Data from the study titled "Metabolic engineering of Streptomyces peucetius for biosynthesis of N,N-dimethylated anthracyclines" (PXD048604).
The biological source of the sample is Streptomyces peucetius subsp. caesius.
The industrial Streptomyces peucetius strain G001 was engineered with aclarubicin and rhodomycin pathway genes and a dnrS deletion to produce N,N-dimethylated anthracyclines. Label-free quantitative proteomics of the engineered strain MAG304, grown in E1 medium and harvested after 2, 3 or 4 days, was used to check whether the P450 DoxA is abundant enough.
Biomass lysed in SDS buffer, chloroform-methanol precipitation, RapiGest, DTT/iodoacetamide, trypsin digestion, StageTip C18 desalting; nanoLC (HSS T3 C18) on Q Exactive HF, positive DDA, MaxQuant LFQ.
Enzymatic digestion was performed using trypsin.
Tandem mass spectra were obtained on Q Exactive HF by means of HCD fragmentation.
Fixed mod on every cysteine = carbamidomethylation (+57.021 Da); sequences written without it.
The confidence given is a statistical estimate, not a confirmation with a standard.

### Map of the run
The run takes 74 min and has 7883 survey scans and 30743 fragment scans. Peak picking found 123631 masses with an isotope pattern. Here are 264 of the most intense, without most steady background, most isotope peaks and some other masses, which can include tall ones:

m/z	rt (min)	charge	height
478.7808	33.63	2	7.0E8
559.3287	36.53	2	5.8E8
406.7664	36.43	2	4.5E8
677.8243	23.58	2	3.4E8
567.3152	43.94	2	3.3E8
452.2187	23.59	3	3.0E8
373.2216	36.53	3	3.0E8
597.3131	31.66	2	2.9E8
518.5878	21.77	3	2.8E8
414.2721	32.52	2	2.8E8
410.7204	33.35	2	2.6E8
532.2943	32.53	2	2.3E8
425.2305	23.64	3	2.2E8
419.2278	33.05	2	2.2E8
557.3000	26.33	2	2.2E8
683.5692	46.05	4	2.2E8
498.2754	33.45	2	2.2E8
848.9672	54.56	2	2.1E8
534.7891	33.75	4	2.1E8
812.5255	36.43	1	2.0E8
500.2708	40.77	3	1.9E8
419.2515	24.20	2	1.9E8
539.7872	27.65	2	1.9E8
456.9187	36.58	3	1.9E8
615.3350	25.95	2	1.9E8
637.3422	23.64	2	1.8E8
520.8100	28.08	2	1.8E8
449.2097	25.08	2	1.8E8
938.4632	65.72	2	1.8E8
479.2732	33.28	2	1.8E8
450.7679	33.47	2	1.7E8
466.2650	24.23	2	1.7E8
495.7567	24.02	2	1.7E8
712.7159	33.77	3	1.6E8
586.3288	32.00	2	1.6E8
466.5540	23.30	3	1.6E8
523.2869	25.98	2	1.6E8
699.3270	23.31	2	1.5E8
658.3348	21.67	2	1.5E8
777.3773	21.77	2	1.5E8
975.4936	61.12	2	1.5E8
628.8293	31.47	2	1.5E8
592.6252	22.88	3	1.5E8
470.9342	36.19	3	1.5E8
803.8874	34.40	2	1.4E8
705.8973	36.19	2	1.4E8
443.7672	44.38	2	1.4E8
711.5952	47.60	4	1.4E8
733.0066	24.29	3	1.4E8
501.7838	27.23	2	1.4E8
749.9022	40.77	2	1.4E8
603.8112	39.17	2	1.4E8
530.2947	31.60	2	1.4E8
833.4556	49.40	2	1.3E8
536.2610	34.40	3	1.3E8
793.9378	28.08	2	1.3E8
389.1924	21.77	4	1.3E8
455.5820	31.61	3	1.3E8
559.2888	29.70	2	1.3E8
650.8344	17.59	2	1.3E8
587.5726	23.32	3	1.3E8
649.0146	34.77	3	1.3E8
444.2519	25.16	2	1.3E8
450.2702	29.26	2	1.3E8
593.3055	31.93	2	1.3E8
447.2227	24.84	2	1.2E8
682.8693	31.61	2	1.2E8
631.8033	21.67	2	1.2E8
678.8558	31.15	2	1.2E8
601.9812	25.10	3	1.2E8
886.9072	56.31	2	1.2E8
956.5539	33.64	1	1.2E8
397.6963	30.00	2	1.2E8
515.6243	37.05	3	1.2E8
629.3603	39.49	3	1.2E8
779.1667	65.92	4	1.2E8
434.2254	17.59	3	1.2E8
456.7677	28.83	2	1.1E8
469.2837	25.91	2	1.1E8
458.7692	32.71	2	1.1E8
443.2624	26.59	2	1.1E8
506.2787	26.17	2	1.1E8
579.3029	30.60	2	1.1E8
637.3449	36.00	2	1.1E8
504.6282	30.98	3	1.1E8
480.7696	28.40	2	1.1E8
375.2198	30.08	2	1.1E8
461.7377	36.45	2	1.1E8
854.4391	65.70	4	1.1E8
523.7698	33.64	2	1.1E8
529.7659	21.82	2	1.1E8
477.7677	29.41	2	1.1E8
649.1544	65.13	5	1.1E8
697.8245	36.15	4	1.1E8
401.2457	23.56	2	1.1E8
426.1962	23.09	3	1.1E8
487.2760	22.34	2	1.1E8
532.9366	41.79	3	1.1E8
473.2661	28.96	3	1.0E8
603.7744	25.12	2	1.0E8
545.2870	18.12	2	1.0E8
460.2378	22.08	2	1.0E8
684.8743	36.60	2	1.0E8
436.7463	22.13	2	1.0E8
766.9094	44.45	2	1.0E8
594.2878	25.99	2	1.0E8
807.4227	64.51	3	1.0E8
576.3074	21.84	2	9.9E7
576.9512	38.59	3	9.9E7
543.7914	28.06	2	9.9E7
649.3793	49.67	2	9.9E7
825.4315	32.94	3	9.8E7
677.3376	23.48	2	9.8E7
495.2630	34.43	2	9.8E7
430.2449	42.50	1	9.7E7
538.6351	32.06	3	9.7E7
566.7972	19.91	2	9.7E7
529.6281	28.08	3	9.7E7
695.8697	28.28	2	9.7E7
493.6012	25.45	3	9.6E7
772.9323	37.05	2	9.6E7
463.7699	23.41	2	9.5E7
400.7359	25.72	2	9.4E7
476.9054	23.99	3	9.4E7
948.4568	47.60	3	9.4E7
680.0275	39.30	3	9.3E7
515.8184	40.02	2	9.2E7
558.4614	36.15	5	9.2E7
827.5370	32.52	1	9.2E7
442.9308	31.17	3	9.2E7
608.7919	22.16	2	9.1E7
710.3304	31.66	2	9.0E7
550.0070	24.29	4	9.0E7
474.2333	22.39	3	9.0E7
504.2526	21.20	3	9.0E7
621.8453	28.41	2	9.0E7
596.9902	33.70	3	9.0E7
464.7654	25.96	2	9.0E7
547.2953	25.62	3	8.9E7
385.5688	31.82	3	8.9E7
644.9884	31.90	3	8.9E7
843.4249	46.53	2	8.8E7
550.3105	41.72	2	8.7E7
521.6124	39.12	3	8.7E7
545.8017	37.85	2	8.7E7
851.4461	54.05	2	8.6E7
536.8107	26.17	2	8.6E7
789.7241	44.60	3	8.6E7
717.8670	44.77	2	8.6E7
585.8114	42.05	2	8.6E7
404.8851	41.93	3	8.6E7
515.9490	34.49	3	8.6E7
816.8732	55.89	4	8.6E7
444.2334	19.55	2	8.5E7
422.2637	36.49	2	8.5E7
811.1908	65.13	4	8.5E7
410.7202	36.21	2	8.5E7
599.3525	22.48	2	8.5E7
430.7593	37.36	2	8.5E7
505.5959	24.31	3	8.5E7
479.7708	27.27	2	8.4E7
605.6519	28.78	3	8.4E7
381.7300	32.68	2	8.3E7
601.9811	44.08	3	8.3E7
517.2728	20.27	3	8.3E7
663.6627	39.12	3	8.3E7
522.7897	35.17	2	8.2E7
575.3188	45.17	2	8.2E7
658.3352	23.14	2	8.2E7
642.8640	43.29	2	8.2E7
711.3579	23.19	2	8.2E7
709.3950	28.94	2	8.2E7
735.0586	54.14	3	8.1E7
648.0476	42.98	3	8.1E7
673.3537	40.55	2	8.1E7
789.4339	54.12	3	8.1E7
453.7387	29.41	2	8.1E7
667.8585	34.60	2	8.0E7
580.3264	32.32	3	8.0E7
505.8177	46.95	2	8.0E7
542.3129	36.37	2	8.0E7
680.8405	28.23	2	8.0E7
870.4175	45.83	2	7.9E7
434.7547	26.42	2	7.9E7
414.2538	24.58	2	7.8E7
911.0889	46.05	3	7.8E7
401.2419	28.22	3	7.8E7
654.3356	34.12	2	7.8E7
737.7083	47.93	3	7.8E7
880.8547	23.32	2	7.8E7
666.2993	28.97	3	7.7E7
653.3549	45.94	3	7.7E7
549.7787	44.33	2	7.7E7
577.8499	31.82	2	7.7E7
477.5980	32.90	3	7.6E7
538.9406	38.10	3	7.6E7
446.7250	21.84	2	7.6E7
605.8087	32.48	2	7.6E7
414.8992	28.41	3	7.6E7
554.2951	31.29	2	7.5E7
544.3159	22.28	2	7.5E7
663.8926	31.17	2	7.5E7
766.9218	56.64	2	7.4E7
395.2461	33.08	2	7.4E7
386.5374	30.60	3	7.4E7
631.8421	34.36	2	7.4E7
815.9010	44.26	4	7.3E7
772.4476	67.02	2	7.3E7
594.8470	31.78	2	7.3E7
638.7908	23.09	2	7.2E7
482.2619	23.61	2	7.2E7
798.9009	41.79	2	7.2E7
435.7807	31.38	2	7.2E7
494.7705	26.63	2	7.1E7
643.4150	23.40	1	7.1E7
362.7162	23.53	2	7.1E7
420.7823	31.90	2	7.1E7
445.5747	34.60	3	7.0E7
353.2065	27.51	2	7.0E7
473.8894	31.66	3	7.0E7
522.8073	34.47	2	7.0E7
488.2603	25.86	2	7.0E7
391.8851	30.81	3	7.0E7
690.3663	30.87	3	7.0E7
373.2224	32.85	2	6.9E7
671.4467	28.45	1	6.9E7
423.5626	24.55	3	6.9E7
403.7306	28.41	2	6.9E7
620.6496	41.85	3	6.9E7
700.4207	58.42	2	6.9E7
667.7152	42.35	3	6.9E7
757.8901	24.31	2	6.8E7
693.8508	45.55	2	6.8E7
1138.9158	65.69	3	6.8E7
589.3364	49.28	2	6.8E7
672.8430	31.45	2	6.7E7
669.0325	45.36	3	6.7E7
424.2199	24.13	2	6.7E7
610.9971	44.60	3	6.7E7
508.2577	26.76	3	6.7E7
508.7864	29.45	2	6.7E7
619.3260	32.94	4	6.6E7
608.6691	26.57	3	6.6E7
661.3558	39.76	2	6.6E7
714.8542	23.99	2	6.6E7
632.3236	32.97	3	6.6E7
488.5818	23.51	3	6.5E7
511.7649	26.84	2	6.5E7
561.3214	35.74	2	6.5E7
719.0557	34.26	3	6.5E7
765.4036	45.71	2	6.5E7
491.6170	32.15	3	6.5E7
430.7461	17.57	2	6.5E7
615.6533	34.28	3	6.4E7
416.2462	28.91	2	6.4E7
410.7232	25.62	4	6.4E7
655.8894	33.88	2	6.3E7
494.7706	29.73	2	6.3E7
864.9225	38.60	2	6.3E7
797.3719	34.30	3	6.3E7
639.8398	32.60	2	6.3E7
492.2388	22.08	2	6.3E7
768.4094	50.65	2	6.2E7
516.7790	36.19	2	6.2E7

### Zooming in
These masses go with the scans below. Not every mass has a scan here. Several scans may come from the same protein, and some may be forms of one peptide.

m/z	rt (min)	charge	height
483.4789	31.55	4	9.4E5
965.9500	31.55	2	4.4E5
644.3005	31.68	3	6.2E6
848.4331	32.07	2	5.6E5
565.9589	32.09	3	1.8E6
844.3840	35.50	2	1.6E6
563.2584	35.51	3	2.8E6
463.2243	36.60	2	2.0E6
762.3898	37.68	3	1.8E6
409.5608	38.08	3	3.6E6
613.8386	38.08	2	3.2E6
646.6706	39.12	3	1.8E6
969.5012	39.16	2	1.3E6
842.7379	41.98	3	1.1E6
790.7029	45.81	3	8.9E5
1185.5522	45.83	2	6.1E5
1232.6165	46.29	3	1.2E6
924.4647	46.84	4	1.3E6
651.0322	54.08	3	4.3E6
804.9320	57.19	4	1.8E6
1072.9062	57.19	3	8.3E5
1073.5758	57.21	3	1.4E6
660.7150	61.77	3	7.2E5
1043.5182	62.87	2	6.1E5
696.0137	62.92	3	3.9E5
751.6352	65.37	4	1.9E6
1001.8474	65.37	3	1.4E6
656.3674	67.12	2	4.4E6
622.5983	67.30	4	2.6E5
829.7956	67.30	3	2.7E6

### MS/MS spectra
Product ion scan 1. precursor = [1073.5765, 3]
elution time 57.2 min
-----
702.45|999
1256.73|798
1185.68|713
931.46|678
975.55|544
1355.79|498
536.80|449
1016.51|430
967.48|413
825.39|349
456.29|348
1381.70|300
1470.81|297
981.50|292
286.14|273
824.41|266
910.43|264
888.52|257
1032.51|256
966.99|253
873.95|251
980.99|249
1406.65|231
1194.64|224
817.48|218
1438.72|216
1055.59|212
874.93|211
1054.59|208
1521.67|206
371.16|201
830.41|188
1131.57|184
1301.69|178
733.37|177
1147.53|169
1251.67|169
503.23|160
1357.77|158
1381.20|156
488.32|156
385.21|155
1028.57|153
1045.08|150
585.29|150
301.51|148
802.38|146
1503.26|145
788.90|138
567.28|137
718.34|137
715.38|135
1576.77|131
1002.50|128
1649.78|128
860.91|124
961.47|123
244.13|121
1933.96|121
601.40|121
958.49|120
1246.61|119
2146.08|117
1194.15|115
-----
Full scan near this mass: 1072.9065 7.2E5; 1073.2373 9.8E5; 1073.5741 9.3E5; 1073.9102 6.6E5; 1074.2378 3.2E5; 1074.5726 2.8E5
Matched peaks: 488.32 -> y4; 601.40 -> y5; 702.45 -> y6; 817.48 -> y7; 888.52 -> y8; 975.55 -> y9; 536.80 -> y10^2; 1185.68 -> y11; 1256.73 -> y12; 1355.79 -> y13; 1470.81 -> y14; 1194.15 -> y22^2; 1251.67 -> y23^2; 1381.20 -> y25^2; 1438.72 -> y26^2; 456.29 -> b4; 715.38 -> b6; 830.41 -> b7; 1576.77 -> b13; 788.90 -> b13^2; 824.41 -> b14^2; 873.95 -> b15^2; 931.46 -> b16^2; 980.99 -> b17^2; 1016.51 -> b18^2; 1054.59 -> y10-18; 244.13 -> int. KD; 286.14 -> int. VDA; 371.16 -> int. PSAD; 385.21 -> int. AVDV; 503.23 -> int. KDCV; 585.29 -> int. PSADTI; 1055.59 -> y10-18 iso1; 1381.70 -> y25^2 iso1
Proposed sequence: VIKDCVDALDRYQAVDVAIPSADTIIVTR isolated at M+2
Confidence: 99%

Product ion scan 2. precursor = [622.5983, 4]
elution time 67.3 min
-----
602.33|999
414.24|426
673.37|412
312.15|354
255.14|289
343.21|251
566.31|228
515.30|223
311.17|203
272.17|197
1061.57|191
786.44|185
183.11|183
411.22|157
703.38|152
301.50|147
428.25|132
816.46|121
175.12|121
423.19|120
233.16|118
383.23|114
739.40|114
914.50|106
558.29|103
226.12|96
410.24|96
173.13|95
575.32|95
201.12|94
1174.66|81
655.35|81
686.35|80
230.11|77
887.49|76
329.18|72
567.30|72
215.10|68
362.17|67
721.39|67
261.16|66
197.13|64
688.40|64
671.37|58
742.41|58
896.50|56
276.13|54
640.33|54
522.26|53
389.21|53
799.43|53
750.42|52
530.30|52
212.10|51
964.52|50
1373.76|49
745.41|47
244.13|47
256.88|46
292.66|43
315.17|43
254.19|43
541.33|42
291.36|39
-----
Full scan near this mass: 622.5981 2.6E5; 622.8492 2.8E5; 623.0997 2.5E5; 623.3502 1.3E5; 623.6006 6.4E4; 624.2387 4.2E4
Matched peaks: 175.12 -> y1; 272.17 -> y2; 343.21 -> y3; 414.24 -> y4; 515.30 -> y5; 602.33 -> y6; 673.37 -> y7; 786.44 -> y8; 914.50 -> y9; 1061.57 -> y10; 1174.66 -> y11; 201.12 -> b2; 329.18 -> b3; 640.33 -> b6; 739.40 -> b7; 255.14 -> y2-17; 292.66 -> y6-18^2; 655.35 -> y7-18; 896.50 -> y9-18; 183.11 -> b2-18; 311.17 -> b3-18; 312.15 -> b3-17; 721.39 -> b7-18; 173.13 -> a2; 197.13 -> int. PV; 212.10 -> int. TQ-18; 215.10 -> int. VD; 226.12 -> int. QP; 230.11 -> int. TQ; 233.16 -> int. FI-28; 244.13 -> int. DK; 261.16 -> int. FI; 276.13 -> int. FQ; 315.17 -> int. ADK; 362.17 -> int. DVF; 411.22 -> int. PVDV; 428.25 -> int. IADK; 558.29 -> int. PVDVF
Proposed sequence: VTQPVDVFIADKLFQLASTAAPR
Confidence: 95%

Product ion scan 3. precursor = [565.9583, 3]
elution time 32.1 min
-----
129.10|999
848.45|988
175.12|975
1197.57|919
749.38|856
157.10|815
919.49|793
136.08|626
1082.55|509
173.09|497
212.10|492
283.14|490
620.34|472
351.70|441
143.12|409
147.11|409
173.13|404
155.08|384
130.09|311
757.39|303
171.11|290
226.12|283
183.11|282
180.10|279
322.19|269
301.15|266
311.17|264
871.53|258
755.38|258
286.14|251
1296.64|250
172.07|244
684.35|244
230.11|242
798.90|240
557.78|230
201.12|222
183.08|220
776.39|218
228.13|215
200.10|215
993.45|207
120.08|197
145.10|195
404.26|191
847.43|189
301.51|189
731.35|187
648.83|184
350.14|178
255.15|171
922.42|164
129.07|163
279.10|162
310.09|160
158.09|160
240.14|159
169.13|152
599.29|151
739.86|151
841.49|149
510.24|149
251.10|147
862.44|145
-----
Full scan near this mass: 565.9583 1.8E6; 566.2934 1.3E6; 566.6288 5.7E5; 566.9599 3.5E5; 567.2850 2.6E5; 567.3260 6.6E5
Matched peaks: 147.11 -> y1; 404.26 -> y3; 620.34 -> y5; 749.38 -> y6; 848.45 -> y7; 919.49 -> y8; 1082.55 -> y9; 1197.57 -> y10; 599.29 -> y10^2; 1296.64 -> y11; 648.83 -> y11^2; 684.35 -> y12^2; 798.90 -> y15^2; 157.10 -> b2; 228.13 -> b3; 130.09 -> y1-17; 311.17 -> b4-18; 129.10 -> a2; 129.07 -> int. GA; 143.12 -> int. AV-28; 145.10 -> int. AT-28; 155.08 -> int. AT-18; 171.11 -> int. AV; 173.09 -> int. AT; 212.10 -> int. GAT-18; 230.11 -> int. GAT; 251.10 -> int. DY-28; 279.10 -> int. DY; 286.14 -> int. AVD; 301.15 -> int. GATA; 350.14 -> int. DYA; 136.08 -> immonium Y
Proposed sequence: VGATAVDYAVESERTK
Confidence: 99%

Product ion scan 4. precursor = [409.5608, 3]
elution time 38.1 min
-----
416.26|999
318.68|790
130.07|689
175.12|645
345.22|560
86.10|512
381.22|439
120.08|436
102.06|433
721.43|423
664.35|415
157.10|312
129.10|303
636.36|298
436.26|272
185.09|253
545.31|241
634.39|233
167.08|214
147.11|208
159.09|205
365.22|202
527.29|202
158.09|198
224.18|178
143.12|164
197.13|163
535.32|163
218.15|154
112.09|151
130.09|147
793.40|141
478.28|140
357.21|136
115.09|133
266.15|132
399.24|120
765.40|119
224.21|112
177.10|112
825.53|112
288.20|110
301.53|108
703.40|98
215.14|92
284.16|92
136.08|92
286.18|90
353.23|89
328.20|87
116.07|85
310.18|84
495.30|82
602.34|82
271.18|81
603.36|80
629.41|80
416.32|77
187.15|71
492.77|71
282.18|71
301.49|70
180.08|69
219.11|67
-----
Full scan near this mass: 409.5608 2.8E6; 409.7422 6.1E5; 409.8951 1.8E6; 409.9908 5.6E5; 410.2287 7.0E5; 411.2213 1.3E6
Matched peaks: 175.12 -> y1; 288.20 -> y2; 345.22 -> y3; 416.26 -> y4; 545.31 -> y5; 492.77 -> y8^2; 399.24 -> b3; 158.09 -> y1-17; 271.18 -> y2-17; 328.20 -> y3-17; 527.29 -> y5-18; 381.22 -> b3-18; 478.28 -> b4-18; 664.35 -> b5-18; 793.40 -> b6-18; 102.06 -> a1; 215.14 -> a2; 86.10 -> immonium L/I; 112.09 -> immonium R-17; 159.09 -> immonium W
Proposed sequence: ELRPWEAGIR
Confidence: 99%

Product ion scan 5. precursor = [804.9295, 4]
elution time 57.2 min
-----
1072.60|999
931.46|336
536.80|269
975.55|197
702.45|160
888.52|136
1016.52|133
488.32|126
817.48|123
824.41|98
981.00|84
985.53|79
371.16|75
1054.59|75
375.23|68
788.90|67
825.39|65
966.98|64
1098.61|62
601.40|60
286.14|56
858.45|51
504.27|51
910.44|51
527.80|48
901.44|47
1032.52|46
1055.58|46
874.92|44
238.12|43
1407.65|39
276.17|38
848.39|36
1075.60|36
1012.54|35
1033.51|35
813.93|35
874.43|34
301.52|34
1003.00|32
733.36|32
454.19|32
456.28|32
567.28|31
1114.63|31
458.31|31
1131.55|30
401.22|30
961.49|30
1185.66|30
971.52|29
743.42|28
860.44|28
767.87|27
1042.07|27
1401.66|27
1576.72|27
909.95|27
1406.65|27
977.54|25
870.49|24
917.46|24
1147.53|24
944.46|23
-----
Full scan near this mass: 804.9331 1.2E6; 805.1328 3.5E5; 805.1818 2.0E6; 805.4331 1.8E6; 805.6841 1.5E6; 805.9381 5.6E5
Matched peaks: 276.17 -> y2; 375.23 -> y3; 488.32 -> y4; 601.40 -> y5; 702.45 -> y6; 817.48 -> y7; 888.52 -> y8; 975.55 -> y9; 1072.60 -> y10; 536.80 -> y10^2; 456.28 -> b4; 901.44 -> b8; 788.90 -> b13^2; 824.41 -> b14^2; 931.46 -> b16^2; 981.00 -> b17^2; 1016.52 -> b18^2; 1054.59 -> y10-18; 1055.58 -> y10-17; 527.80 -> y10-18^2; 286.14 -> int. VDA; 371.16 -> int. PSAD
Proposed sequence: VIKDCVDALDRYQAVDVAIPSADTIIVTR
Confidence: 99%

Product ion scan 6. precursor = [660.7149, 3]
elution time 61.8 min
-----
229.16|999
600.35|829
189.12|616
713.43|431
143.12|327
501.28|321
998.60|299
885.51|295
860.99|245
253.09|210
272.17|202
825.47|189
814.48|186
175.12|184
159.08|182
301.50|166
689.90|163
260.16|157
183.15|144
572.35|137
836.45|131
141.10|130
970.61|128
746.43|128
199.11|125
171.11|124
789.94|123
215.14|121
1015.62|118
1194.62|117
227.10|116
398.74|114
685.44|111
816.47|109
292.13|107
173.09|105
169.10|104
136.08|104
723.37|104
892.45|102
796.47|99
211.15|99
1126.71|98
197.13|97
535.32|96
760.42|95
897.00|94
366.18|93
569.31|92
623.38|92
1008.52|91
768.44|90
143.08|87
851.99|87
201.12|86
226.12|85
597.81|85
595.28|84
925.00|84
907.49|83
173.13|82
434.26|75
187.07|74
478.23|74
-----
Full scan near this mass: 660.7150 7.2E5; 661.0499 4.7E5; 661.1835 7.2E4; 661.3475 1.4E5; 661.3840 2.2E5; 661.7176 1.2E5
Matched peaks: 189.12 -> y2; 260.16 -> y3; 501.28 -> b5; 600.35 -> b6; 713.43 -> b7; 814.48 -> b8; 885.51 -> b9; 998.60 -> b10; 1126.71 -> b11; 689.90 -> b13^2; 746.43 -> b14^2; 789.94 -> b15^2; 825.47 -> b16^2; 860.99 -> b17^2; 925.00 -> b19^2; 171.11 -> y2-18; 796.47 -> b8-18; 398.74 -> b8-18^2; 434.26 -> b9-18^2; 623.38 -> b12-18^2; 816.47 -> b16-18^2; 851.99 -> b17-18^2; 572.35 -> a6; 685.44 -> a7; 970.61 -> a10; 143.08 -> int. AA; 159.08 -> int. SA; 173.09 -> int. AT; 173.13 -> int. LS-28; 197.13 -> int. LT-18; 201.12 -> int. LS; 215.14 -> int. LT; 253.09 -> int. HD; 366.18 -> int. HDL
Proposed sequence: TRATAVLTAIKHDLSAAAGL
Confidence: 99%

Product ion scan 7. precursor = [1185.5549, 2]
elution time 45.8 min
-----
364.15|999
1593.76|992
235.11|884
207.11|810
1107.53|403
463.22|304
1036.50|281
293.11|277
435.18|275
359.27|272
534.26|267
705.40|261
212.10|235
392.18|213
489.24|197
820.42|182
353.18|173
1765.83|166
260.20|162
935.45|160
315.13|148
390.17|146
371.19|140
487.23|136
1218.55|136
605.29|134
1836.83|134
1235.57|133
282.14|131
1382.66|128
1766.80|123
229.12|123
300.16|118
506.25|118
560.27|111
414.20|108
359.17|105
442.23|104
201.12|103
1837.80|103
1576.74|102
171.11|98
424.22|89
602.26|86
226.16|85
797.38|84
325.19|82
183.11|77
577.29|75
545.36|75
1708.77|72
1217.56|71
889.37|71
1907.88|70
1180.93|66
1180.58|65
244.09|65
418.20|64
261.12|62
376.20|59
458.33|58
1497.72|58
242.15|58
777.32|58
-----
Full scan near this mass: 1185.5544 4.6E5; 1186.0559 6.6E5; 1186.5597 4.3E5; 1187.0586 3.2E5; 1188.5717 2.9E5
Matched peaks: 260.20 -> y2; 359.27 -> y3; 458.33 -> y4; 545.36 -> y5; 705.40 -> y6; 820.42 -> y7; 935.45 -> y8; 1036.50 -> y9; 1107.53 -> y10; 1382.66 -> y12; 1593.76 -> y14; 797.38 -> y14^2; 1708.77 -> y15; 1836.83 -> y17; 1907.88 -> y18; 235.11 -> b2; 364.15 -> b3; 463.22 -> b4; 534.26 -> b5; 605.29 -> b6; 1218.55 -> y11-17; 1576.74 -> y14-17; 207.11 -> a2; 577.29 -> a6; 171.11 -> int. VA; 201.12 -> int. EV-28; 212.10 -> int. PN; 229.12 -> int. EV; 242.15 -> int. VAA; 244.09 -> int. AGD; 282.14 -> int. EVA-18; 293.11 -> int. YE; 300.16 -> int. EVA; 315.13 -> int. AAGD; 359.17 -> int. PNF; 371.19 -> int. EVAA; 392.18 -> int. YEV; 487.23 -> int. PNFQ
Proposed sequence: AYEVAAGDPNFQATDDCSVVLK
Confidence: 99%

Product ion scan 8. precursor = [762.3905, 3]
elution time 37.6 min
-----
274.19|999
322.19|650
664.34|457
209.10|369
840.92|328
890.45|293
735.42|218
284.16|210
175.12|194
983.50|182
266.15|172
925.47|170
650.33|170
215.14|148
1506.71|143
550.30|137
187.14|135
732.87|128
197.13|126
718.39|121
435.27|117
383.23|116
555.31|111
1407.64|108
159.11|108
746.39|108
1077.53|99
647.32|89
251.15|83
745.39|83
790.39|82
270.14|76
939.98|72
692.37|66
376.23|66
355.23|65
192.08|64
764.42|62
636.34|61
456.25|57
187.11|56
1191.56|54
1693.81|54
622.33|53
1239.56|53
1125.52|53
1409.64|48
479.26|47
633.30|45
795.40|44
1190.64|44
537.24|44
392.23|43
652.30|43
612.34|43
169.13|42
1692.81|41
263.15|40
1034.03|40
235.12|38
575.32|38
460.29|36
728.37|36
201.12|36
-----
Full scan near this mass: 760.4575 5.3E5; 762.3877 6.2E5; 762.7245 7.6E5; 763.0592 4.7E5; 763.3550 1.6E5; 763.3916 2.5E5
Matched peaks: none
Proposed sequence: no reliable match

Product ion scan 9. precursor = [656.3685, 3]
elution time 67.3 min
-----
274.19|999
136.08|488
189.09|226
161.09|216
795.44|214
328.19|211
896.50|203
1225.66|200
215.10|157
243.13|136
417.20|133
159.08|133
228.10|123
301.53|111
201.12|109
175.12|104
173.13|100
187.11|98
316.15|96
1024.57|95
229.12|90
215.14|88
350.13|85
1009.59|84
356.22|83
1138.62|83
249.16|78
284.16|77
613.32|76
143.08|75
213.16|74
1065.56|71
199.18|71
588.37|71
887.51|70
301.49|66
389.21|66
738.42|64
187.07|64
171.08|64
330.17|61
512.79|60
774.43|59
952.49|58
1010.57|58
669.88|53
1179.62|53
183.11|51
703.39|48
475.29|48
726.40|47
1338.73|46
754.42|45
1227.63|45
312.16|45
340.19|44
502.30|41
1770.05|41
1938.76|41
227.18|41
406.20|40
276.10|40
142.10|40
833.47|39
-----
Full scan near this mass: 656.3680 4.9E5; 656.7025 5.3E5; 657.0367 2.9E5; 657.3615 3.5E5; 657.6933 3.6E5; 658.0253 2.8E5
Matched peaks: 175.12 -> y1; 274.19 -> y2; 389.21 -> y3; 502.30 -> y4; 738.42 -> y6; 795.44 -> y7; 896.50 -> y8; 1009.59 -> y9; 1138.62 -> y10; 1225.66 -> y11; 613.32 -> y11^2; 1338.73 -> y12; 669.88 -> y12^2; 726.40 -> y13^2; 833.47 -> y15^2; 189.09 -> b2; 417.20 -> b4; 171.08 -> b2-18; 284.16 -> b3-18; 161.09 -> a2; 159.08 -> int. TG; 173.13 -> int. SL-28; 183.11 -> int. SL-18; 187.11 -> int. DV-28; 199.18 -> int. LL-28; 201.12 -> int. SL; 213.16 -> int. VL; 215.10 -> int. DV; 215.14 -> int. LT; 227.18 -> int. LL; 229.12 -> int. LD; 243.13 -> int. EL; 312.16 -> int. LSE-18; 316.15 -> int. SLD; 328.19 -> int. LDV; 330.17 -> int. LSE
Proposed sequence: TSLDVLLSELTGHVIDVR
Confidence: 99%

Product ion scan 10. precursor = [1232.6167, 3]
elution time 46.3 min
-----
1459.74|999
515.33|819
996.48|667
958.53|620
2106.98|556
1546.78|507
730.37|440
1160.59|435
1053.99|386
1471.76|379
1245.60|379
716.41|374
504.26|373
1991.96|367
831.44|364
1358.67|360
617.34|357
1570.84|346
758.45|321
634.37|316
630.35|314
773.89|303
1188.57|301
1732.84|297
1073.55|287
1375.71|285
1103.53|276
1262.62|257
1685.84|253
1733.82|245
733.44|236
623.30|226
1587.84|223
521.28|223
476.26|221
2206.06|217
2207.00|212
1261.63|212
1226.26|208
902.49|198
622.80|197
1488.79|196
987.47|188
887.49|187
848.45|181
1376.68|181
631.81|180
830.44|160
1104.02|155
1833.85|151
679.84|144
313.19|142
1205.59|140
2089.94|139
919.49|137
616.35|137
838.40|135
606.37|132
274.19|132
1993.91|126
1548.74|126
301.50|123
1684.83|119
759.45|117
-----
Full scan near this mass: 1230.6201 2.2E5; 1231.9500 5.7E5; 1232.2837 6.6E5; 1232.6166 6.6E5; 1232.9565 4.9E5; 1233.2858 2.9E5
Matched peaks: 274.19 -> y2; 515.33 -> y4; 630.35 -> y5; 758.45 -> y6; 887.49 -> y7; 958.53 -> y8; 1073.55 -> y9; 1160.59 -> y10; 1261.63 -> y11; 1459.74 -> y13; 730.37 -> y13^2; 1546.78 -> y14; 773.89 -> y14^2; 838.40 -> y15^2; 1732.84 -> y16; 1833.85 -> y17; 1991.96 -> y19; 996.48 -> y19^2; 2106.98 -> y20; 1053.99 -> y20^2; 2206.06 -> y21; 1103.53 -> y21^2; 313.19 -> b3; 521.28 -> b5; 634.37 -> b6; 733.44 -> b7; 848.45 -> b8; 919.49 -> b9; 1205.59 -> b12; 1262.62 -> b13; 631.81 -> b13^2; 1375.71 -> b14; 1488.79 -> b15; 1587.84 -> b16; 987.47 -> y19-18^2; 2089.94 -> y20-17; 504.26 -> b5-17; 616.35 -> b6-18; 617.34 -> b6-17; 716.41 -> b7-17; 830.44 -> b8-18; 831.44 -> b8-17; 902.49 -> b9-17; 1188.57 -> b12-17; 1245.60 -> b13-17; 622.80 -> b13-18^2; 623.30 -> b13-17^2; 1358.67 -> b14-17; 679.84 -> b14-17^2; 1471.76 -> b15-17; 1570.84 -> b16-17; 1684.83 -> b17-18; 1685.84 -> b17-17; 606.37 -> a6; 1226.26 -> precursor-17^3
Proposed sequence: QLAAHLVDAGNDGLIVN(+0.98)GTTGESPTTSDAEKDQLVR isolated at M+2
Confidence: 90%

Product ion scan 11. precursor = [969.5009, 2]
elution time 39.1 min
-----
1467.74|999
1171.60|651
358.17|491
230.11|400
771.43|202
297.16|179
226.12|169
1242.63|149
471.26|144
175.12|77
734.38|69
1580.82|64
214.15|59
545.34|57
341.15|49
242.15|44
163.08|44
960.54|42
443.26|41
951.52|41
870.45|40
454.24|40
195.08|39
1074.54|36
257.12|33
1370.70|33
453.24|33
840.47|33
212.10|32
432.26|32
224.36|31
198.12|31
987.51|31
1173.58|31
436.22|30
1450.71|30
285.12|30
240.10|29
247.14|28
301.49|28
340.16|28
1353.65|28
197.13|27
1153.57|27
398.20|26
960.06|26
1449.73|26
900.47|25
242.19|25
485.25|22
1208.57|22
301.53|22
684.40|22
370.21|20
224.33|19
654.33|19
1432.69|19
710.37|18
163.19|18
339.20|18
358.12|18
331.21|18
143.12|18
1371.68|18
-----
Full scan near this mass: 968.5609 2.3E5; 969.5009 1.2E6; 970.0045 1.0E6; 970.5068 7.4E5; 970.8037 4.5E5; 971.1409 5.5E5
Matched peaks: 175.12 -> y1; 331.21 -> y3; 432.26 -> y4; 545.34 -> y5; 771.43 -> y7; 900.47 -> y8; 987.51 -> y9; 1074.54 -> y10; 1171.60 -> y11; 1242.63 -> y12; 1370.70 -> y13; 1467.74 -> y14; 734.38 -> y14^2; 1580.82 -> y15; 230.11 -> b2; 358.17 -> b3; 471.26 -> b4; 485.25 -> y9-18^2; 1153.57 -> y11-18; 1353.65 -> y13-17; 1449.73 -> y14-18; 1450.71 -> y14-17; 212.10 -> b2-18; 340.16 -> b3-18; 341.15 -> b3-17; 453.24 -> b4-18; 454.24 -> b4-17; 443.26 -> a4; 198.12 -> int. PQ-28; 214.15 -> int. QL-28; 226.12 -> int. PQ; 242.15 -> int. QL; 257.12 -> int. QQ; 297.16 -> int. PQA; 339.20 -> int. QLP; 370.21 -> int. QQL
Proposed sequence: TQQLPQAPSSEPELTGVR
Confidence: 99%

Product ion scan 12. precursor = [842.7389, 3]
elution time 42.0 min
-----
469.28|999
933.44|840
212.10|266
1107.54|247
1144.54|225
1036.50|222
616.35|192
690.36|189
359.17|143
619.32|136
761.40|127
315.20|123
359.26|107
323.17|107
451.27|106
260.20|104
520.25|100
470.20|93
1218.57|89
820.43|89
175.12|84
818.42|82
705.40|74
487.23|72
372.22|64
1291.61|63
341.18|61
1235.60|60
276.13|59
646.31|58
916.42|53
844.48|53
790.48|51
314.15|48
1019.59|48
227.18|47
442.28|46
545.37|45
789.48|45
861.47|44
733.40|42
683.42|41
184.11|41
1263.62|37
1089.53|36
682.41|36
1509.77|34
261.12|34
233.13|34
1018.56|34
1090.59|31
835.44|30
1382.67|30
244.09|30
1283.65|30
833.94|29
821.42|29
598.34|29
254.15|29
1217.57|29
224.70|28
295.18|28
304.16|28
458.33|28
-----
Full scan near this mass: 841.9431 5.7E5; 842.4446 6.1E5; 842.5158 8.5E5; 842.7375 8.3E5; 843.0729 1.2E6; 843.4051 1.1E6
Relative to scan 7, this peptide measures about 156.10 Da heavier. Shared peaks include scan 7's y3, y4, y5, y6, y7, y9, y10 and y12. Shifted by that mass: scan 7's b3 to 520.25 (b4 here), b4 to 619.32 (b5 here), b5 to 690.36 (b6 here), b6 to 761.40 (b7 here).
Matched peaks: 260.20 -> y2; 359.26 -> y3; 458.33 -> y4; 545.37 -> y5; 705.40 -> y6; 820.43 -> y7; 1036.50 -> y9; 1107.54 -> y10; 1235.60 -> y11; 1382.67 -> y12; 520.25 -> b4; 619.32 -> b5; 690.36 -> b6; 761.40 -> b7; 818.42 -> b8; 933.44 -> b9; 1144.54 -> b11; 1291.61 -> b12; 646.31 -> b12^2; 1089.53 -> y10-18; 1218.57 -> y11-17; 916.42 -> b9-17; 733.40 -> a7; 1263.62 -> a12; 184.11 -> int. PN-28; 212.10 -> int. PN; 244.09 -> int. AGD; 276.13 -> int. FQ; 359.17 -> int. PNF; 487.23 -> int. PNFQ
Proposed sequence: RAYEVAAGDPNFQATDDCSVVLK
Confidence: 99%

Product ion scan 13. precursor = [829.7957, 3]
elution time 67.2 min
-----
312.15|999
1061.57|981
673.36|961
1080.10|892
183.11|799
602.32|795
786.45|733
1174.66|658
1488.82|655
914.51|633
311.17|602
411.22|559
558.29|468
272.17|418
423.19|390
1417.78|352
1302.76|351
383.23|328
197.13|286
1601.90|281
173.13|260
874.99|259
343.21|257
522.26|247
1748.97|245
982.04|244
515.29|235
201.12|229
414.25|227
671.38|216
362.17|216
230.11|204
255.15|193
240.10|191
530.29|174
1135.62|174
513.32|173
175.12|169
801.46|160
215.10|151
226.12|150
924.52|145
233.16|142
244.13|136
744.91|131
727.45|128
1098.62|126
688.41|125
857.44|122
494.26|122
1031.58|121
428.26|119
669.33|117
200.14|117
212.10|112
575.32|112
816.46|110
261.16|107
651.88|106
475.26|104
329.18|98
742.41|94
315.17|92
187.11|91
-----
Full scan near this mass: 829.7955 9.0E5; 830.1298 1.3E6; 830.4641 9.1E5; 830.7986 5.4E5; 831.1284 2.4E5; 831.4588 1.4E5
Same neutral mass as scan 2, in a different charge state and at about the same time. The peaks in common include scan 2's y4, y5, y6, y7, y8, y9, y10 and y11.
Matched peaks: 175.12 -> y1; 272.17 -> y2; 343.21 -> y3; 414.25 -> y4; 515.29 -> y5; 602.32 -> y6; 673.36 -> y7; 786.45 -> y8; 914.51 -> y9; 1061.57 -> y10; 1174.66 -> y11; 1302.76 -> y12; 651.88 -> y12^2; 1417.78 -> y13; 1488.82 -> y14; 744.91 -> y14^2; 1601.90 -> y15; 801.46 -> y15^2; 1748.97 -> y16; 874.99 -> y16^2; 924.52 -> y17^2; 982.04 -> y18^2; 1080.10 -> y20^2; 201.12 -> b2; 329.18 -> b3; 255.15 -> y2-17; 1135.62 -> y21-17^2; 183.11 -> b2-18; 311.17 -> b3-18; 312.15 -> b3-17; 173.13 -> a2; 187.11 -> int. VD-28; 197.13 -> int. PV; 212.10 -> int. TQ-18; 215.10 -> int. VD; 226.12 -> int. QP; 230.11 -> int. TQ; 233.16 -> int. FI-28; 244.13 -> int. DK; 261.16 -> int. FI; 315.17 -> int. ADK; 362.17 -> int. DVF; 411.22 -> int. PVDV; 475.26 -> int. DVFI; 558.29 -> int. PVDVF; 671.38 -> int. PVDVFI
Proposed sequence: VTQPVDVFIADKLFQLASTAAPR
Confidence: 99%

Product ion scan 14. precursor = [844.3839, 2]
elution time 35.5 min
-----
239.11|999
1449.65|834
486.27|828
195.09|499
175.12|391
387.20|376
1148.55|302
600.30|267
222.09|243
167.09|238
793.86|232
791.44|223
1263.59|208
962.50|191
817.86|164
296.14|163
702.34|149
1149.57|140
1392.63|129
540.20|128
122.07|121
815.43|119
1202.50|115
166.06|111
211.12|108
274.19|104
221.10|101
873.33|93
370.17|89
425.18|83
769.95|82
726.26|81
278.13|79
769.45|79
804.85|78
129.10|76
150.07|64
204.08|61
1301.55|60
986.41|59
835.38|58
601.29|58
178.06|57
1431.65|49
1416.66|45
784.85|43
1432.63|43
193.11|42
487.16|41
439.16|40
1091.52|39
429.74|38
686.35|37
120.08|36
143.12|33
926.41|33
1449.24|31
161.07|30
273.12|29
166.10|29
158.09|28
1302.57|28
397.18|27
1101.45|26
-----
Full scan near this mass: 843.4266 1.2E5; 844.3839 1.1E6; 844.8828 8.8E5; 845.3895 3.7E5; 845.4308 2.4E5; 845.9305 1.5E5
Matched peaks: 175.12 -> y1; 387.20 -> y3; 486.27 -> y4; 601.29 -> y5; 702.34 -> y6; 815.43 -> y7; 962.50 -> y8; 1091.52 -> y9; 1148.55 -> y10; 1263.59 -> y11; 1392.63 -> y12; 1449.65 -> y13; 793.86 -> y14^2; 239.11 -> b2; 296.14 -> b3; 425.18 -> b4; 540.20 -> b5; 726.26 -> b7; 873.33 -> b8; 986.41 -> b9; 1202.50 -> b11; 1301.55 -> b12; 158.09 -> y1-17; 273.12 -> y2-17; 370.17 -> y3-17; 1431.65 -> y13-18; 1432.63 -> y13-17; 784.85 -> y14-18^2; 221.10 -> b2-18; 278.13 -> b3-18; 211.12 -> a2; 397.18 -> a4; 835.38 -> precursor-18^2; 167.09 -> int. HG-28; 195.09 -> int. HG; 439.16 -> int. HGED; 120.08 -> immonium F
Proposed sequence: THGEDGEFITDVPDR
Confidence: 99%

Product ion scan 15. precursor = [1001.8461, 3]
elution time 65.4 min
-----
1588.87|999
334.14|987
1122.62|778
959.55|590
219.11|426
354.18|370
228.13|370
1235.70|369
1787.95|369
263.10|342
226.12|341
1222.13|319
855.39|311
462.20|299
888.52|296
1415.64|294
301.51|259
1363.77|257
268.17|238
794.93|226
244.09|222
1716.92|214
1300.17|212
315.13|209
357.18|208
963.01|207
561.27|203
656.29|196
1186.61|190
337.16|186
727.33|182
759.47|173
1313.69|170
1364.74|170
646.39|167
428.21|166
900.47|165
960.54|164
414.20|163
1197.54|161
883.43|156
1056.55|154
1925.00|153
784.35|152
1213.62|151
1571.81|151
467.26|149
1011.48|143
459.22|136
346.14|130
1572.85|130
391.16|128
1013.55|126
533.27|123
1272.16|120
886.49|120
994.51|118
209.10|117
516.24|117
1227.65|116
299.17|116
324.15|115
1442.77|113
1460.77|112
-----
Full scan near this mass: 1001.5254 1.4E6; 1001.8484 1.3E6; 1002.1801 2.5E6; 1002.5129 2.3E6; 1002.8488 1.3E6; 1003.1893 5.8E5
Matched peaks: 646.39 -> y5; 759.47 -> y6; 888.52 -> y7; 959.55 -> y8; 1122.62 -> y9; 1235.70 -> y10; 1363.77 -> y11; 1588.87 -> y13; 794.93 -> y13^2; 1716.92 -> y14; 1787.95 -> y15; 1925.00 -> y16; 963.01 -> y16^2; 1186.61 -> y19^2; 1222.13 -> y20^2; 1300.17 -> y22^2; 219.11 -> b2; 334.14 -> b3; 462.20 -> b5; 561.27 -> b6; 1415.64 -> b13; 1571.81 -> y13-17; 1213.62 -> y20-17^2; 533.27 -> a6; 209.10 -> int. HA; 226.12 -> int. QP; 228.13 -> int. AGV; 244.09 -> int. DAG; 263.10 -> int. FD; 299.17 -> int. AGVA; 324.15 -> int. WH; 337.16 -> int. HAQ; 354.18 -> int. QPQ; 391.16 -> int. FDAG; 467.26 -> int. PQQL
Proposed sequence: AFDAGVANFWHAQPQQLYAELTRLEK
Confidence: 99%

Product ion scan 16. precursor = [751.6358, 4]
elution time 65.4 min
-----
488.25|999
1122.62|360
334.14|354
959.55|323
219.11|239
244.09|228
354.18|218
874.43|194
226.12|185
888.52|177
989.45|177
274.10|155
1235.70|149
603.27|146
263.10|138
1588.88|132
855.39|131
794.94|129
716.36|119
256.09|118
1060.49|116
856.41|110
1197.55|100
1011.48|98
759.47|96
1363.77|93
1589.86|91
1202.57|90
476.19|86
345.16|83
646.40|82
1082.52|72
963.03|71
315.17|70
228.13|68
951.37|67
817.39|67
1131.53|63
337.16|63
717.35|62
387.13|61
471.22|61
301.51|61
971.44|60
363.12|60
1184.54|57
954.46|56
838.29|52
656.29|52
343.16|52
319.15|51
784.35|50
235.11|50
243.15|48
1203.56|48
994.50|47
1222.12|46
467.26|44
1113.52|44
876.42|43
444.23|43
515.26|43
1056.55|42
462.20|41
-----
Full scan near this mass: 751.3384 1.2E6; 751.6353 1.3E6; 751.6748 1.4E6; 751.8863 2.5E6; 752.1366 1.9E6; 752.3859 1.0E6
Same neutral mass as scan 15, in a different charge state and at about the same time. Shared peaks include that scan's y8, y9, y10, y11, y13, y13^2, y16^2 and y20^2.
Matched peaks: 646.40 -> y5; 759.47 -> y6; 888.52 -> y7; 959.55 -> y8; 1122.62 -> y9; 1235.70 -> y10; 1363.77 -> y11; 1588.88 -> y13; 794.94 -> y13^2; 963.03 -> y16^2; 1222.12 -> y20^2; 219.11 -> b2; 334.14 -> b3; 462.20 -> b5; 228.13 -> int. AGV; 244.09 -> int. DAG; 343.16 -> int. DAGV; 354.18 -> int. QPQ; 467.26 -> int. PQQL
Proposed sequence: AFDAGVANFWHAQPQQLYAELTRLEK
Confidence: 99%
Likely co-fragmented peptide: DASMAMCALVAAADGTIDPSER, 3+, precursor 751.34. Ions: 274.10 -> b3; 488.25 -> y4; 603.27 -> y5; 716.36 -> y6; 838.29 -> b8; 874.43 -> y8; 951.37 -> b9; 989.45 -> y9; 1060.49 -> y10; 1131.53 -> y11; 1202.57 -> y12

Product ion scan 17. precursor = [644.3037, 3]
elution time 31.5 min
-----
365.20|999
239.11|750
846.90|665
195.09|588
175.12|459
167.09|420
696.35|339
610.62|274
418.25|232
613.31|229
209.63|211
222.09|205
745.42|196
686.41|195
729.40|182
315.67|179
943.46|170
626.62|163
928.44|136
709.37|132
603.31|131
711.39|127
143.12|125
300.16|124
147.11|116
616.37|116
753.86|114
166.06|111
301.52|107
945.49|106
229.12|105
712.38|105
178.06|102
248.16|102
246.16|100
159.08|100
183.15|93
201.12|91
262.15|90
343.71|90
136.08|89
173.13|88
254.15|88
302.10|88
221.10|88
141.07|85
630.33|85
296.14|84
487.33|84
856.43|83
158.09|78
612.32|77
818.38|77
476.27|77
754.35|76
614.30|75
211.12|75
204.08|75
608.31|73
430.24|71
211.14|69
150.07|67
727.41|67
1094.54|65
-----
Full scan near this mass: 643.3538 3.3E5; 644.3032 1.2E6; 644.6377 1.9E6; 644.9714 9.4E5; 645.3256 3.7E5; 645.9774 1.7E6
Relative to scan 14, the neutral mass is about 243.14 Da heavier. The peaks in common include scan 14's b2, b3 and y1. Shifted by that mass: scan 14's y3 to 630.33 (y5 here), y4 to 729.40 (y6 here).
Matched peaks: 175.12 -> y1; 262.15 -> y2; 418.25 -> y3; 209.63 -> y3^2; 630.33 -> y5; 315.67 -> y5^2; 729.40 -> y6; 365.20 -> y6^2; 603.31 -> y10^2; 696.35 -> y12^2; 753.86 -> y13^2; 818.38 -> y14^2; 846.90 -> y15^2; 610.62 -> y16^3; 239.11 -> b2; 296.14 -> b3; 158.09 -> y1-17; 612.32 -> y5-18; 613.31 -> y5-17; 711.39 -> y6-18; 712.38 -> y6-17; 928.44 -> y8-17; 221.10 -> b2-18; 211.12 -> a2; 167.09 -> int. HG-28; 195.09 -> int. HG; 302.10 -> int. GED
Proposed sequence: THGEDGEFITDVPDRSR
Confidence: 99%

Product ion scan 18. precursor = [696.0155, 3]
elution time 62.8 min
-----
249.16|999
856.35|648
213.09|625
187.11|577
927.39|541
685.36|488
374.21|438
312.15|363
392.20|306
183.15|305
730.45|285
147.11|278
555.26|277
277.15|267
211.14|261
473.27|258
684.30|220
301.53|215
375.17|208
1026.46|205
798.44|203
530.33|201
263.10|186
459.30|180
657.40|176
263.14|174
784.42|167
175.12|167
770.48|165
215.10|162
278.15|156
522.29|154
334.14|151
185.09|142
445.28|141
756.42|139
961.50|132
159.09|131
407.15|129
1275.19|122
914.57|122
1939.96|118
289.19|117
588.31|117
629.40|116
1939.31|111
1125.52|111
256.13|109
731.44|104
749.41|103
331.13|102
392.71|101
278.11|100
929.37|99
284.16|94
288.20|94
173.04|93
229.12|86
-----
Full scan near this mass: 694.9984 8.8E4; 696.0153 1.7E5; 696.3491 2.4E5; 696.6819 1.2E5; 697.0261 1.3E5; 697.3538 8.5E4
Matched peaks: 147.11 -> y1; 278.15 -> y2; 392.20 -> y3; 555.26 -> y4; 684.30 -> y5; 856.35 -> y7; 927.39 -> y8; 1026.46 -> y9; 1125.52 -> y10; 277.15 -> b2; 374.21 -> b3; 685.36 -> b6; 798.44 -> b7; 961.50 -> b8; 375.17 -> y3-17; 334.14 -> y5-17^2; 249.16 -> a2; 183.15 -> int. LP-28; 185.09 -> int. PD-28; 187.11 -> int. DV-28; 211.14 -> int. LP; 213.09 -> int. PD; 215.10 -> int. DV; 263.14 -> int. YV; 278.11 -> int. YN; 312.15 -> int. PDV; 407.15 -> int. EYN; 473.27 -> int. VPIY
Proposed sequence: YLPDVPIYVVAGDEYNMK
Confidence: 98%

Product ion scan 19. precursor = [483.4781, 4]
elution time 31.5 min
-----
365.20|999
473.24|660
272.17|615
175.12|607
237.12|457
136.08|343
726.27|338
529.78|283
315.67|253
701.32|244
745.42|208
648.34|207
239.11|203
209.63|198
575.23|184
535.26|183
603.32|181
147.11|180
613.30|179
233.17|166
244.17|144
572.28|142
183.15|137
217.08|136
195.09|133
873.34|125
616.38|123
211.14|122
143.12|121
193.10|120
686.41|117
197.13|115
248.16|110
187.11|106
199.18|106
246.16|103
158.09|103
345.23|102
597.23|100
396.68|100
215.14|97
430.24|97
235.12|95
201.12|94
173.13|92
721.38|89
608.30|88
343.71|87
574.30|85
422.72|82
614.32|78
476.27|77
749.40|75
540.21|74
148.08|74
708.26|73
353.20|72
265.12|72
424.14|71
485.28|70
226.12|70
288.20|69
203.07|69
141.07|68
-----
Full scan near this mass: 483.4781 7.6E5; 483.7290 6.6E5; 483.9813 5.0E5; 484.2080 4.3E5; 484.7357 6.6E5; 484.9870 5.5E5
Same neutral mass as scan 17, at another charge and at about the same time. Recurring here: that scan's b2, y1, y3^2, y5^2, y6^2 and y10^2.
Matched peaks: 175.12 -> y1; 209.63 -> y3^2; 315.67 -> y5^2; 365.20 -> y6^2; 422.72 -> y7^2; 473.24 -> y8^2; 529.78 -> y9^2; 603.32 -> y10^2; 239.11 -> b2; 540.21 -> b5; 597.23 -> b6; 726.27 -> b7; 873.34 -> b8; 158.09 -> y1-17; 613.30 -> y5-17; 708.26 -> b7-18; 195.09 -> int. HG; 197.13 -> int. VP; 215.14 -> int. IT; 217.08 -> int. TD
Proposed sequence: THGEDGEFITDVPDRSR
Confidence: 99%

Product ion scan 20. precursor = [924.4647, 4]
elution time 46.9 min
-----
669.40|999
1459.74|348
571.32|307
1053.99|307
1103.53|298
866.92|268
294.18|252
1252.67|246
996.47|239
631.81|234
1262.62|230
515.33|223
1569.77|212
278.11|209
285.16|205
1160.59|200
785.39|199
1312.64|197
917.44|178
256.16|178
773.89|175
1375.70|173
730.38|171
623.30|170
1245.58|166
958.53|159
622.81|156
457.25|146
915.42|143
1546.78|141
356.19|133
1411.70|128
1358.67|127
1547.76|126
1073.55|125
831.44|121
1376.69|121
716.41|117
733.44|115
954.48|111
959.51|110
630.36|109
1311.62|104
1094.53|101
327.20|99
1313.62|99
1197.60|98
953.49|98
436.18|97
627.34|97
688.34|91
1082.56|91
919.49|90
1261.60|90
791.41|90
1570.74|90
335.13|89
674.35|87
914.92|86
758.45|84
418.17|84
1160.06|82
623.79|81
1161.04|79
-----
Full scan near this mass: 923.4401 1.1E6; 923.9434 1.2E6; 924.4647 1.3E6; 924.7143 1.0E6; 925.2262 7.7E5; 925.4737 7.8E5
Matched peaks: 515.33 -> y4; 630.36 -> y5; 758.45 -> y6; 958.53 -> y8; 1073.55 -> y9; 1160.59 -> y10; 1459.74 -> y13; 730.38 -> y13^2; 1546.78 -> y14; 773.89 -> y14^2; 866.92 -> y16^2; 917.44 -> y17^2; 996.47 -> y19^2; 1053.99 -> y20^2; 1103.53 -> y21^2; 1160.06 -> y22^2; 733.44 -> b7; 919.49 -> b9; 1262.62 -> b13; 631.81 -> b13^2; 1375.70 -> b14; 688.34 -> b14^2; 1094.53 -> y21-18^2; 716.41 -> b7-17; 831.44 -> b8-17; 1245.58 -> b13-17; 622.81 -> b13-18^2; 623.30 -> b13-17^2; 1358.67 -> b14-17; 256.16 -> int. LAA
Proposed sequence: QLAAHLVDAGNDGLIVN(+0.98)GTTGESPTTSDAEKDQLVR isolated at M+1
Confidence: 90%

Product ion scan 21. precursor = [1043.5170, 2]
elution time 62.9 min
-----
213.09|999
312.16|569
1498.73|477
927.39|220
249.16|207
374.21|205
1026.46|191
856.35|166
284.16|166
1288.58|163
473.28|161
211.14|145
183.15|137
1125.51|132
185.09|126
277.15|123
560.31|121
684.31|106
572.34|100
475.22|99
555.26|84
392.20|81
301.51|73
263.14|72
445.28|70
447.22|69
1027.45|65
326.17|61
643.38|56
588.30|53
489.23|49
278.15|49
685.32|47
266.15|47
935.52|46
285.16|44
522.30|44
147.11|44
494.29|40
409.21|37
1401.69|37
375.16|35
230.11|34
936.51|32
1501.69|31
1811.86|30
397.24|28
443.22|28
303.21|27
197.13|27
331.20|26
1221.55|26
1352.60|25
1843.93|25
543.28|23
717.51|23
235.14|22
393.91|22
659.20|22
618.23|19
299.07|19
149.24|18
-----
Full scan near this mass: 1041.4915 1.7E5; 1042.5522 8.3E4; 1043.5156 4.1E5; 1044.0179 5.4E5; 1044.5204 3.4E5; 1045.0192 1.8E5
Same neutral mass as scan 18, at another charge and at about the same time. Shared peaks include scan 18's y2, y3, y4, y5, y7, y8, y9 and y10.
Matched peaks: 147.11 -> y1; 278.15 -> y2; 392.20 -> y3; 555.26 -> y4; 684.31 -> y5; 856.35 -> y7; 927.39 -> y8; 1026.46 -> y9; 1125.51 -> y10; 1288.58 -> y11; 1401.69 -> y12; 1498.73 -> y13; 277.15 -> b2; 374.21 -> b3; 489.23 -> b4; 588.30 -> b5; 375.16 -> y3-17; 249.16 -> a2; 560.31 -> a5; 312.16 -> int. PDV; 326.17 -> int. LPD; 409.21 -> int. PDVP; 473.28 -> int. VPIY; 572.34 -> int. PIYVV; 643.38 -> int. PIYVVA
Proposed sequence: YLPDVPIYVVAGDEYNMK
Confidence: 99%

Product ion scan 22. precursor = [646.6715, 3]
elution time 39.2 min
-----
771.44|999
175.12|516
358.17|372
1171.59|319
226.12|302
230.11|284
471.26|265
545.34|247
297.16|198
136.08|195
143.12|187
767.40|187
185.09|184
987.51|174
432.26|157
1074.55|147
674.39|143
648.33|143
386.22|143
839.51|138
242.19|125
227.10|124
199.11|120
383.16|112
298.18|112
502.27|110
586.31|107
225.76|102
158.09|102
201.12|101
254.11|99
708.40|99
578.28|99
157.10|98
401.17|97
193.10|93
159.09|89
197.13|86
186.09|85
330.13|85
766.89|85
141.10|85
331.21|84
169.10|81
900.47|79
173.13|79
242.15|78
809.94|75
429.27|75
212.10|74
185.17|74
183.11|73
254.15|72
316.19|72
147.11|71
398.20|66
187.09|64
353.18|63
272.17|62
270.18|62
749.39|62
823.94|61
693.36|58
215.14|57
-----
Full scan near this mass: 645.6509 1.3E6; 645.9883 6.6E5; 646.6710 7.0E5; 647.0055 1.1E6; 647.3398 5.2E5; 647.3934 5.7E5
The same neutral mass as scan 11, in a different charge state and at about the same time. Recurring here: scan 11's y3, y4, y5, y7, y8, y9, y10 and y11.
Matched peaks: 175.12 -> y1; 331.21 -> y3; 432.26 -> y4; 545.34 -> y5; 674.39 -> y6; 771.44 -> y7; 386.22 -> y7^2; 900.47 -> y8; 987.51 -> y9; 1074.55 -> y10; 1171.59 -> y11; 586.31 -> y11^2; 230.11 -> b2; 358.17 -> b3; 471.26 -> b4; 767.40 -> b7; 158.09 -> y1-17; 212.10 -> b2-18; 749.39 -> b7-18; 141.10 -> int. AP-28; 157.10 -> int. GV; 169.10 -> int. AP; 185.09 -> int. PS; 197.13 -> int. LT-18; 199.11 -> int. EP-28; 215.14 -> int. LT; 226.12 -> int. PQ; 227.10 -> int. EP; 242.15 -> int. QL; 297.16 -> int. PQA; 401.17 -> int. PSSE
Proposed sequence: TQQLPQAPSSEPELTGVR
Confidence: 99%

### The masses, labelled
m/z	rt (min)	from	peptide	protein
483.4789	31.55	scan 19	THGEDGEFITDVPDRSR	ispD
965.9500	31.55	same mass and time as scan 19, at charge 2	THGEDGEFITDVPDRSR	ispD
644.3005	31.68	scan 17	THGEDGEFITDVPDRSR	ispD
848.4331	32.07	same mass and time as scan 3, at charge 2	VGATAVDYAVESERTK	-
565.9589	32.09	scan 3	VGATAVDYAVESERTK	-
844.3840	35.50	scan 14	THGEDGEFITDVPDR	ispD
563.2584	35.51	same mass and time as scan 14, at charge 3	THGEDGEFITDVPDR	ispD
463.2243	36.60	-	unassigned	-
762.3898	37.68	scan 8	unassigned	-
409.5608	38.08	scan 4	ELRPWEAGIR	-
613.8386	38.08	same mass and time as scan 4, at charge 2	ELRPWEAGIR	-
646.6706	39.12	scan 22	TQQLPQAPSSEPELTGVR	-
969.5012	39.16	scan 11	TQQLPQAPSSEPELTGVR	-
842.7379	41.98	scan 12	RAYEVAAGDPNFQATDDCSVVLK	ispD
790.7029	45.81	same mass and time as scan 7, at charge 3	AYEVAAGDPNFQATDDCSVVLK	ispD
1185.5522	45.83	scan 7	AYEVAAGDPNFQATDDCSVVLK	ispD
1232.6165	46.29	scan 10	QLAAHLVDAGNDGLIVN(+0.98)GTTGESPTTSDAEKDQLVR isolated at M+2	-
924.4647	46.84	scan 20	QLAAHLVDAGNDGLIVN(+0.98)GTTGESPTTSDAEKDQLVR isolated at M+1	-
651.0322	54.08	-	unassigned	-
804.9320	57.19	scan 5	VIKDCVDALDRYQAVDVAIPSADTIIVTR	ispD
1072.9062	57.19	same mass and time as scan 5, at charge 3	VIKDCVDALDRYQAVDVAIPSADTIIVTR	ispD
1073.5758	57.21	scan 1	VIKDCVDALDRYQAVDVAIPSADTIIVTR isolated at M+2	ispD
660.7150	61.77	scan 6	TRATAVLTAIKHDLSAAAGL	-
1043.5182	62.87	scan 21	YLPDVPIYVVAGDEYNMK	ispD
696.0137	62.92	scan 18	YLPDVPIYVVAGDEYNMK	ispD
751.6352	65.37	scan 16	AFDAGVANFWHAQPQQLYAELTRLEK	-
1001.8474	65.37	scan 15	AFDAGVANFWHAQPQQLYAELTRLEK	-
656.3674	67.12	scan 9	TSLDVLLSELTGHVIDVR	ispD
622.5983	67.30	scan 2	VTQPVDVFIADKLFQLASTAAPR	ispD
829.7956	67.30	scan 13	VTQPVDVFIADKLFQLASTAAPR	ispD

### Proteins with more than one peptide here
- Scans 1, 2, 5, 7, 9, 12, 13, 14, 17, 18, 19 and 21: 8 peptides of 2-C-methyl-D-erythritol 4-phosphate cytidylyltransferase (ispD, A0ABY6I547). These scans cover residues 128-173, 190-253 and 454-471 of its 499 residues.